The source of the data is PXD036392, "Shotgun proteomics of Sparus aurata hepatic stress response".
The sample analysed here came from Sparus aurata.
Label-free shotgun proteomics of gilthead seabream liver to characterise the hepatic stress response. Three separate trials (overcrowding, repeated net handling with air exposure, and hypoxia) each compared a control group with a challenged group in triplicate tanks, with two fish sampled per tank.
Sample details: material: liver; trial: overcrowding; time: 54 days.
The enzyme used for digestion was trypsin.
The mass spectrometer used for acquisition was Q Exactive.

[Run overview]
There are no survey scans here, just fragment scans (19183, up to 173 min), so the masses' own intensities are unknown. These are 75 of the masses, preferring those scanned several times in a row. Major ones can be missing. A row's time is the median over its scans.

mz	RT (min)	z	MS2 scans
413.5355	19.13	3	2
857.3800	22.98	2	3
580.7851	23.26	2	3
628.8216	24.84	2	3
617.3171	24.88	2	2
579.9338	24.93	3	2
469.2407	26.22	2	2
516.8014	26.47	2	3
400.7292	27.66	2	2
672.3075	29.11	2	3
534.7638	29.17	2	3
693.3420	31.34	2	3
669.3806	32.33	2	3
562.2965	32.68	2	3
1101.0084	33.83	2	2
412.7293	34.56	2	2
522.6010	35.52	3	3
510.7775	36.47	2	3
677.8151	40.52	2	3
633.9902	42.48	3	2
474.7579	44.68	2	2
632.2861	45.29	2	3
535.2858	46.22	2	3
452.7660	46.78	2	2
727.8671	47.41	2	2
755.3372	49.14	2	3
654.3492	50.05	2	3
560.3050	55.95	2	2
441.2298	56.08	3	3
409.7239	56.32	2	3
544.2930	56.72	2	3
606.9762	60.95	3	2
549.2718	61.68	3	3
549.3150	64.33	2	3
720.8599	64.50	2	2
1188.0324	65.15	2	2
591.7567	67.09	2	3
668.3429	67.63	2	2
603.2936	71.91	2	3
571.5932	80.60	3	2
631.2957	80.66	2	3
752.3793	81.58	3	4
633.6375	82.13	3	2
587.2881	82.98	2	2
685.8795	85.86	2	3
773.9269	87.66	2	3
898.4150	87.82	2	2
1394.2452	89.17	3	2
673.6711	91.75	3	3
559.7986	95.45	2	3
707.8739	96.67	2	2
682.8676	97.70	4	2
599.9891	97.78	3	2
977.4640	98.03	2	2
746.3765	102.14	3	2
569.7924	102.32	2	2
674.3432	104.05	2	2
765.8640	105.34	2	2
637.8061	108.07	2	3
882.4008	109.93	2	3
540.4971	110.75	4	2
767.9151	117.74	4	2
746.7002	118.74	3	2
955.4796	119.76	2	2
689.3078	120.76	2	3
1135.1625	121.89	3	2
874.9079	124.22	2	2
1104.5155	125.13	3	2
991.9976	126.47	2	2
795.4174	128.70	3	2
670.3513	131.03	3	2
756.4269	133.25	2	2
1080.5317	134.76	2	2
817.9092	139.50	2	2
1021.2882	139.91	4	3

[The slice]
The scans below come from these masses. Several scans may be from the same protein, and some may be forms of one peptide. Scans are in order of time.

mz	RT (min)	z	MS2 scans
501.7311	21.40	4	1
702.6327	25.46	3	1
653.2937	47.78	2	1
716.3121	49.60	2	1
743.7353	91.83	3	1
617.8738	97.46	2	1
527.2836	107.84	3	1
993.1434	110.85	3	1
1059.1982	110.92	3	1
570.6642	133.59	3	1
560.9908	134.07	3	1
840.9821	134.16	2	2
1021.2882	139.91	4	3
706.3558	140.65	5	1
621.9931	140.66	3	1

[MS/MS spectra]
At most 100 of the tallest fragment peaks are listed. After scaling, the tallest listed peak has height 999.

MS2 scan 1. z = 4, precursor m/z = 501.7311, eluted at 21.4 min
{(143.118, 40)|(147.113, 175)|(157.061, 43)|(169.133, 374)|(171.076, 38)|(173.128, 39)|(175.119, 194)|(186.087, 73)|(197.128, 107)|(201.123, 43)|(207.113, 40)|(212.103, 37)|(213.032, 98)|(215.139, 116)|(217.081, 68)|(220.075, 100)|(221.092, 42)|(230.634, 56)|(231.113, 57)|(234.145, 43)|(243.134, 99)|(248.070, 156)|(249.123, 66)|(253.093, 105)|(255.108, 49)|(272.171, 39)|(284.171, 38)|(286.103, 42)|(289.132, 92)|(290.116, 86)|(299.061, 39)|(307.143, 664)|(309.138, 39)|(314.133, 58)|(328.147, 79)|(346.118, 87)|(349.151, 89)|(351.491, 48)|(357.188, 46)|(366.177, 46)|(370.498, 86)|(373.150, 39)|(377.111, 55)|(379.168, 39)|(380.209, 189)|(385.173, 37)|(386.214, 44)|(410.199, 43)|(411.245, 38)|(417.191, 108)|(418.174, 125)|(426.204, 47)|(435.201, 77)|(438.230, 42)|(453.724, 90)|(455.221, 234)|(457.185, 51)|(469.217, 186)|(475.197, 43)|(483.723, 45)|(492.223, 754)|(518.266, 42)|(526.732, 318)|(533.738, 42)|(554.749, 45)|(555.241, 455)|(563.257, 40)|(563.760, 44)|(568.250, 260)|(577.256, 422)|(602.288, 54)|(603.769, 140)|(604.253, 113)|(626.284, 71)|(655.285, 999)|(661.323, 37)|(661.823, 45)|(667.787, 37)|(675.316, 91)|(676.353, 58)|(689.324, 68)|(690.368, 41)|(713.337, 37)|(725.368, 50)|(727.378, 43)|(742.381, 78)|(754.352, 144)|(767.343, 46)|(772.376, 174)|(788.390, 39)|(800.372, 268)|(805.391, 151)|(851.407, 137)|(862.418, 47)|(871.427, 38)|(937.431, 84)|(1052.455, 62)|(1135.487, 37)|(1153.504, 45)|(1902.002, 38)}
Matches: {"SC[Carbamidomethyl]EARPVHDTPVYGQC[Carbamidomethyl]K": "99%"}
Fragment assignments:
m/z 655.285: y5
m/z 492.223: y4
m/z 307.143: y2
m/z 577.256: b10^2+
m/z 169.133: internal-PV-CO
m/z 526.732: b9^2+
m/z 800.372: b7
m/z 568.250: b10-H2O^2+
m/z 469.217: b8^2+
m/z 147.113: y1
m/z 772.376: a7
m/z 248.070: b2
m/z 805.391: y14-H2O^2+
m/z 754.352: y6
m/z 851.407: y7
m/z 418.174: y3-NH3
m/z 604.253: b5
m/z 417.191: y3-H2O
m/z 197.128: internal-PV
m/z 253.093: internal-HD
m/z 220.075: a2
m/z 289.132: y2-H2O
m/z 675.316: b12^2+
m/z 349.151: internal-YGQ
m/z 346.118: internal-GQC[Carbamidomethyl]
m/z 290.116: y2-NH3
m/z 937.431: b8
m/z 328.147: y5^2+
m/z 435.201: y3
m/z 186.087: internal-GQ
m/z 217.081: internal-DT
m/z 1052.455: b9
m/z 314.133: internal-DTP
m/z 377.111: b3
m/z 351.491: b9^3+
m/z 426.204: y7^2+
m/z 357.188: internal-EAR
m/z 1153.504: b10
m/z 475.197: y4-NH3
m/z 221.092: internal-YG
m/z 385.173: b10^3+
m/z 1135.487: b10-H2O

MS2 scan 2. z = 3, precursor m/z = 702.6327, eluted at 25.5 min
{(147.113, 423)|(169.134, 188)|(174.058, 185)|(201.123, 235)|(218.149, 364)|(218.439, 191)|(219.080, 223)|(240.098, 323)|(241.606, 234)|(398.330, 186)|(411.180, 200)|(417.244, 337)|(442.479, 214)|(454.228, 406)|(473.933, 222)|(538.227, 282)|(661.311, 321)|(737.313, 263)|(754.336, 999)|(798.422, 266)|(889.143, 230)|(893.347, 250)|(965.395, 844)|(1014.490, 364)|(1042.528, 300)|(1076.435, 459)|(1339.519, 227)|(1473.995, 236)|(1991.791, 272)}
Matches: {"GAPVEQDGMQQGSC[Carbamidomethyl]EDAQAK": "90%"}
Fragment assignments:
m/z 754.336: b8
m/z 965.395: y9
m/z 1076.435: y10-NH3
m/z 147.113: y1
m/z 454.228: b5
m/z 218.149: y2
m/z 417.244: y4
m/z 661.311: y6
m/z 538.227: y10-H2O^2+
m/z 737.313: b8-NH3
m/z 201.123: y2-NH3
m/z 411.180: y7^2+

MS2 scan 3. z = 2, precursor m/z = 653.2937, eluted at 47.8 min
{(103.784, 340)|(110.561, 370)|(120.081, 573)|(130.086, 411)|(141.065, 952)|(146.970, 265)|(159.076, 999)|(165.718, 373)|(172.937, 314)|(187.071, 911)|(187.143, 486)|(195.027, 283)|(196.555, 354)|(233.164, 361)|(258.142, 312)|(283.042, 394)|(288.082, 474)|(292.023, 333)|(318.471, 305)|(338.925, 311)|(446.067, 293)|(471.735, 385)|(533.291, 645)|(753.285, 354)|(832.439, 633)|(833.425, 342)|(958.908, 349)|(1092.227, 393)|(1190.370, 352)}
Matches: {"GEDGDADLGSLEK": "90%"}
Fragment assignments:
m/z 159.076: a2
m/z 187.071: b2
m/z 533.291: y5
m/z 832.439: y8
m/z 288.082: internal-DGD
m/z 130.086: y1-NH3
m/z 258.142: y2-H2O

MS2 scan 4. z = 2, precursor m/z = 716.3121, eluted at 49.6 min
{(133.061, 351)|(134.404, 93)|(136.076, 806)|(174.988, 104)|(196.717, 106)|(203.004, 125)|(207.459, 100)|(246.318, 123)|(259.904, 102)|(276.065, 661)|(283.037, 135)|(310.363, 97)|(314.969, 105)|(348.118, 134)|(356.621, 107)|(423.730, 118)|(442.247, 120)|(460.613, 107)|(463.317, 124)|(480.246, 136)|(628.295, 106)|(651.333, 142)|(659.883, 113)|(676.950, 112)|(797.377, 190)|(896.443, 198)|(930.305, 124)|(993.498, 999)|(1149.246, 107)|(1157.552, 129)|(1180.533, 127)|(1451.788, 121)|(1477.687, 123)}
Matches: {"DC[Carbamidomethyl]YPVQETYTR": "90%"}
Fragment assignments:
m/z 993.498: y8
m/z 136.076: imm(Y)
m/z 276.065: b2
m/z 896.443: y7
m/z 797.377: y6

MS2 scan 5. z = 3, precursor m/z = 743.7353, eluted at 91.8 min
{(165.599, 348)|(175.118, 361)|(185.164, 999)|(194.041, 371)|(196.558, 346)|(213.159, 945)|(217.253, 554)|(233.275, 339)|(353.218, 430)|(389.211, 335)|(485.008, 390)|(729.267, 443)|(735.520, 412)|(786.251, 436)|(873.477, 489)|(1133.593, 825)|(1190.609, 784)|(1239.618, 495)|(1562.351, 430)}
Matches: {"IVNTTSAPAAIGPYSQAVVVDR": "90%"}
Fragment assignments:
m/z 185.164: a2
m/z 213.159: b2
m/z 1133.593: y10
m/z 1190.609: y11
m/z 873.477: y8
m/z 353.218: internal-PAAI
m/z 175.118: y1
m/z 389.211: y3

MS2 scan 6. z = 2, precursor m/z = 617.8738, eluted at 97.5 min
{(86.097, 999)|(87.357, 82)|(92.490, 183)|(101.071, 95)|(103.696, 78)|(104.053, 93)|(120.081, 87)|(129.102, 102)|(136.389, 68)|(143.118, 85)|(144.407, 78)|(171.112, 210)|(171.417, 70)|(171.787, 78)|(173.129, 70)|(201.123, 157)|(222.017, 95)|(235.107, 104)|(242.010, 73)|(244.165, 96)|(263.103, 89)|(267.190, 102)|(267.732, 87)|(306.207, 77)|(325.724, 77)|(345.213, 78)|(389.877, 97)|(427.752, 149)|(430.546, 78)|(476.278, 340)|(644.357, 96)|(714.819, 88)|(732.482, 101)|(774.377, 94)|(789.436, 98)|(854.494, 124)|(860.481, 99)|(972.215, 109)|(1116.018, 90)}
Matches: {"GILPPIVAETPK": "99%"}
Fragment assignments:
m/z 86.097: imm(L/I)
m/z 476.278: y9^2+
m/z 171.112: b2
m/z 427.752: y8^2+
m/z 854.494: y8
m/z 129.102: y1-H2O
m/z 244.165: y2
m/z 644.357: y6
m/z 143.118: a2
m/z 345.213: y3

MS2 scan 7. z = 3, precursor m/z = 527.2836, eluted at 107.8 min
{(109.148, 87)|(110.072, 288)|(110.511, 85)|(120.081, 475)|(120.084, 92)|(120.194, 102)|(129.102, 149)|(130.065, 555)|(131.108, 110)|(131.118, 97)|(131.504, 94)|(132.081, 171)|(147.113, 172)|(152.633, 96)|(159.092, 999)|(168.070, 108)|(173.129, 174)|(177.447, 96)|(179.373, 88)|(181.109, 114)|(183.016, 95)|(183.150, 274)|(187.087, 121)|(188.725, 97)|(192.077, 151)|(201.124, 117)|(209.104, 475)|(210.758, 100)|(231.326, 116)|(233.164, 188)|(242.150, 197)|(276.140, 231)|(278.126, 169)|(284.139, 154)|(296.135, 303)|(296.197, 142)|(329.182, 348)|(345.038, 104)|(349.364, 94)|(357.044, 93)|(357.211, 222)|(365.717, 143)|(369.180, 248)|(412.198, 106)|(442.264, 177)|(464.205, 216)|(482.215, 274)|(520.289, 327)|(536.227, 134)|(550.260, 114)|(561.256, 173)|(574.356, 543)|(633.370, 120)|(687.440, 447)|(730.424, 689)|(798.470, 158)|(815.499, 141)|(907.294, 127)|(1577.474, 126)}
Matches: {"AHSWPWQISLQVK": "99%"}
Fragment assignments:
m/z 159.092: imm(W)
m/z 574.356: y5
m/z 209.104: b2
m/z 687.440: y6
m/z 329.182: internal-QIS
m/z 296.135: b3
m/z 110.072: imm(H)
m/z 482.215: b4
m/z 357.211: y3-NH3
m/z 464.205: b4-H2O
m/z 442.264: internal-QISL
m/z 561.256: b5-H2O
m/z 147.113: y1
m/z 278.126: b3-H2O
m/z 798.470: y7-NH3
m/z 129.102: y1-H2O
m/z 815.499: y7
m/z 181.109: a2
m/z 412.198: internal-PWQ

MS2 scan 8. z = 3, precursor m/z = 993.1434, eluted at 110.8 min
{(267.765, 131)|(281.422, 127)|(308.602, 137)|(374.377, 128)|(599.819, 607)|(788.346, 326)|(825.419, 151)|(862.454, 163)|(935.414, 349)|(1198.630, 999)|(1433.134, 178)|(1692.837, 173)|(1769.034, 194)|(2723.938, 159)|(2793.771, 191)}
Matches: {"M[Oxidation]EPTIEAFPTTVSAQC[Carbamidomethyl]PPAAEGTSLVEK": "60%", "something else": "40%"}
Fragment assignments:
m/z 1198.630: y12
m/z 599.819: y12^2+
m/z 935.414: b8
m/z 788.346: b7
m/z 862.454: y8

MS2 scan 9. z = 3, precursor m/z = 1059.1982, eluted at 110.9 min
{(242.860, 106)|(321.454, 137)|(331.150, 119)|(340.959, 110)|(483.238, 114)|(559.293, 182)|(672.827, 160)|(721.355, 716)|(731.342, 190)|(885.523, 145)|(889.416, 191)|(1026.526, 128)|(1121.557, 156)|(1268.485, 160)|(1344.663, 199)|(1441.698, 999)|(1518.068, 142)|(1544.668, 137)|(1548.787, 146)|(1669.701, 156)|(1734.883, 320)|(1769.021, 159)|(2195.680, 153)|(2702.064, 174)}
Matches: {"WATAAGATLLDEHGNLLPPTASVSAGDNQAAR": "60%", "something else": "40%"}
Fragment assignments:
m/z 1441.698: y15
m/z 721.355: y15^2+
m/z 1734.883: b17
m/z 1344.663: y14
m/z 889.416: y9
m/z 731.342: y7
m/z 559.293: y5
m/z 672.827: y14^2+
m/z 483.238: b5-H2O

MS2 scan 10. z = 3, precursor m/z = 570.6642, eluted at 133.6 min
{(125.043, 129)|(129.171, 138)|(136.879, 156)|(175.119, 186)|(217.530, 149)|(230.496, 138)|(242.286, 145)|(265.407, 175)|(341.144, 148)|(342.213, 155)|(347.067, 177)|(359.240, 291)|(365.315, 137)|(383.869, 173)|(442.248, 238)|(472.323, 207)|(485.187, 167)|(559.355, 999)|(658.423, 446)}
Matches: {"LPIVNEEGSLVSIIAR": "90%"}
Fragment assignments:
m/z 559.355: y5
m/z 658.423: y6
m/z 359.240: y3
m/z 472.323: y4
m/z 175.119: y1
m/z 342.213: y3-NH3

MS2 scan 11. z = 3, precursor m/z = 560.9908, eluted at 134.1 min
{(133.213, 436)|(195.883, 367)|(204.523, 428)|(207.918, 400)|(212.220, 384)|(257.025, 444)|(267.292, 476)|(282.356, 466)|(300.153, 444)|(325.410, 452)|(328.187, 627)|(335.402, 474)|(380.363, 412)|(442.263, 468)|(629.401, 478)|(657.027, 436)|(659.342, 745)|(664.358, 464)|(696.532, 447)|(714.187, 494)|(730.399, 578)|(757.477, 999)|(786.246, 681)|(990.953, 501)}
Matches: {"GPLEYVPPAAVEVVLK": "60%", "something else": "40%"}
Fragment assignments:
m/z 757.477: y7
m/z 659.342: b6

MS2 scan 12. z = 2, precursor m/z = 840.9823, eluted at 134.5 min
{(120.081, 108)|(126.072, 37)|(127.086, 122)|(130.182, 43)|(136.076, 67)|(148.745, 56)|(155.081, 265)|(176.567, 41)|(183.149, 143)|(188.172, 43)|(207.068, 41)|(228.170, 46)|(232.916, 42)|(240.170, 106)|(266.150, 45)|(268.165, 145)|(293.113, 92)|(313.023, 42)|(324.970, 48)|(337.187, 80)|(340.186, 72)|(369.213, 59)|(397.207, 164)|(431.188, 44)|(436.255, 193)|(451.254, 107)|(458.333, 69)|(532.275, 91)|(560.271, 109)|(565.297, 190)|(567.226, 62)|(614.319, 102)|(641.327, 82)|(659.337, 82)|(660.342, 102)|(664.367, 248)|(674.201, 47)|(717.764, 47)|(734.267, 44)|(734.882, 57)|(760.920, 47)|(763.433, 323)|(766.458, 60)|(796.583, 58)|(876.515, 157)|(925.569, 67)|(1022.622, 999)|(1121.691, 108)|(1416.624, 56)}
Matches: {"GPLEYVPPAAVEVVLK": "90%"}
Fragment assignments:
m/z 1022.622: y10
m/z 155.081: b2
m/z 436.255: internal-PPAAV
m/z 565.297: internal-PPAAVE
m/z 397.207: b4
m/z 268.165: b3
m/z 127.086: a2
m/z 560.271: b5
m/z 1121.691: y11
m/z 240.170: a3
m/z 293.113: internal-EY
m/z 532.275: a5
m/z 659.337: b6
m/z 641.327: b6-H2O
m/z 337.187: internal-PPAA
m/z 340.186: internal-PLE
m/z 458.333: y4
m/z 136.076: imm(Y)
m/z 925.569: y9
m/z 369.213: a4
m/z 266.150: internal-PPA

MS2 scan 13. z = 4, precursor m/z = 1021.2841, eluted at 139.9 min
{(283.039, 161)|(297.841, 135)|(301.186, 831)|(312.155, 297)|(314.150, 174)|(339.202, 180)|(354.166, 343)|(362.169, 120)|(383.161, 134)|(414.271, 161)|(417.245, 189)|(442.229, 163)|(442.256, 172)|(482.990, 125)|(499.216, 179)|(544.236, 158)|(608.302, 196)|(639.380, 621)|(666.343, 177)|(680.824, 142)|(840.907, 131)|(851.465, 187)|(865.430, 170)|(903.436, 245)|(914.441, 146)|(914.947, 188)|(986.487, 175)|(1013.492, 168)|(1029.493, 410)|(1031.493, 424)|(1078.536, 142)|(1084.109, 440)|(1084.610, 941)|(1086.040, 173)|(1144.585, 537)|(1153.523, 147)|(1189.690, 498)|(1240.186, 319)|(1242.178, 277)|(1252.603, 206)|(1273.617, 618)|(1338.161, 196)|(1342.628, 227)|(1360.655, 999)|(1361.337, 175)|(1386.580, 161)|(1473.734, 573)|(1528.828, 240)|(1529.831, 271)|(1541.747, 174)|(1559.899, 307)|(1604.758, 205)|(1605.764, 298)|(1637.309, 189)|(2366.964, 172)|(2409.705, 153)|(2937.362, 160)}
Matches: {"MLPAMDRPM[Oxidation]TLPSFPDVPAGGPEVGVTLPLKPDPQIPGK": "30%", "MLPAM[Oxidation]DRPMTLPSFPDVPAGGPEVGVTLPLKPDPQIPGK": "15%", "M[Oxidation]LPAMDRPMTLPSFPDVPAGGPEVGVTLPLKPDPQIPGK": "10%", "something else": "45%"}
The site of the modification is ambiguous.
Fragment assignments under the best match:
m/z 1084.610: y22^2+ M+1
m/z 301.186: y3
m/z 639.380: y6
m/z 1273.617: b11
m/z 1189.690: y11
m/z 1084.109: y22^2+
m/z 1559.899: y15
m/z 1605.764: b14 M+1
m/z 312.155: internal-PDV
m/z 1604.758: b14
m/z 851.465: y8
m/z 339.202: internal-PQI
m/z 414.271: y4
m/z 544.236: internal-PSFPD

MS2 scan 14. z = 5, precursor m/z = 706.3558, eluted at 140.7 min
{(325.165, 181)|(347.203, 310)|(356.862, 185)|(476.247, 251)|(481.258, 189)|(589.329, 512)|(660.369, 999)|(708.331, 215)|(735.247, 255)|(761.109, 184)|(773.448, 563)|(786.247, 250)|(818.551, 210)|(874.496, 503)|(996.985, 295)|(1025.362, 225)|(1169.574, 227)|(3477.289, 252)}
Matches: {"THTEGVTIGNHTPHGQAASIWTEDLTLALETAR": "60%", "something else": "40%"}
Fragment assignments:
m/z 660.369: y6
m/z 773.448: y7
m/z 589.329: y5
m/z 874.496: y8
m/z 347.203: y3
m/z 996.985: b20-NH3^2+
m/z 476.247: y4
m/z 708.331: b7-H2O

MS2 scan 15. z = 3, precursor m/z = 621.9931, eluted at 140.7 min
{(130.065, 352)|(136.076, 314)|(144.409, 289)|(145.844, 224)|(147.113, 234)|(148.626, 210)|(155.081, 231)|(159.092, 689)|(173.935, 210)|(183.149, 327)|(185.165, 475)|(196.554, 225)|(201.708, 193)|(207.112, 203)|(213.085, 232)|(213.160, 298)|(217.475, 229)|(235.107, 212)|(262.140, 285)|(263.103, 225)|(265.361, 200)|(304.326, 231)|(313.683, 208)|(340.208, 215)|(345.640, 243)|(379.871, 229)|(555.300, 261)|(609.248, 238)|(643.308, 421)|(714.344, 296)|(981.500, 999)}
Matches: {"VLWENIQPGLAYAFDK": "90%"}
Fragment assignments:
m/z 981.500: y9
m/z 159.092: imm(W)
m/z 185.165: a2
m/z 643.308: y5
m/z 136.076: imm(Y)
m/z 213.160: b2
m/z 714.344: y6
m/z 262.140: y2
m/z 147.113: y1
m/z 155.081: internal-PG
m/z 263.103: internal-FD
m/z 235.107: internal-AY
m/z 207.112: internal-AY-CO

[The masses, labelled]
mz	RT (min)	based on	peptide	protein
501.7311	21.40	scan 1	SC[Carbamidomethyl]EARPVHDTPVYGQC[Carbamidomethyl]K	Fetuin B (A0A671VS13)
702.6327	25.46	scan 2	GAPVEQDGMQQGSC[Carbamidomethyl]EDAQAK	Fetuin B (A0A671VS13)
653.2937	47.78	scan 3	GEDGDADLGSLEK	srprb
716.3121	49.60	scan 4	DC[Carbamidomethyl]YPVQETYTR	EPDR1
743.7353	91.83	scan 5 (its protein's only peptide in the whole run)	IVNTTSAPAAIGPYSQAVVVDR	RIDA (rests on one peptide)
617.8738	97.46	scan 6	GILPPIVAETPK	SLC25A21
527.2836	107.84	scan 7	AHSWPWQISLQVK	Proproteinase E-like (A0A671WFH4)
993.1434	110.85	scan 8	M[Oxidation]EPTIEAFPTTVSAQC[Carbamidomethyl]PPAAEGTSLVEK (uncertain)	Fetuin B (A0A671VS13), if the peptide is right
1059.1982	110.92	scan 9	WATAAGATLLDEHGNLLPPTASVSAGDNQAAR (uncertain)	UAP1L1, if the peptide is right
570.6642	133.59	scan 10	LPIVNEEGSLVSIIAR	IMPDH2
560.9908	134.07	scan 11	GPLEYVPPAAVEVVLK (uncertain)	MVP, if the peptide is right
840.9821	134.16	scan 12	GPLEYVPPAAVEVVLK	MVP
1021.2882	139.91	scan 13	MLPAMDRPM[Oxidation]TLPSFPDVPAGGPEVGVTLPLKPDPQIPGK (only a guess)	Fetuin B (A0A671VS13), if the peptide is right
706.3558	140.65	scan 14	THTEGVTIGNHTPHGQAASIWTEDLTLALETAR (uncertain)	aldh16a1, if the peptide is right
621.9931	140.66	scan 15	VLWENIQPGLAYAFDK	Metalloendopeptidase (A0A671XG91)

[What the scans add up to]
- Scans 1 and 2: 2 peptides of Fetuin B (LOC115591718, A0A671VS13). These scans cover residues 103-122 and 183-199 of its 592 residues. Scans 8 and 13 may belong here too.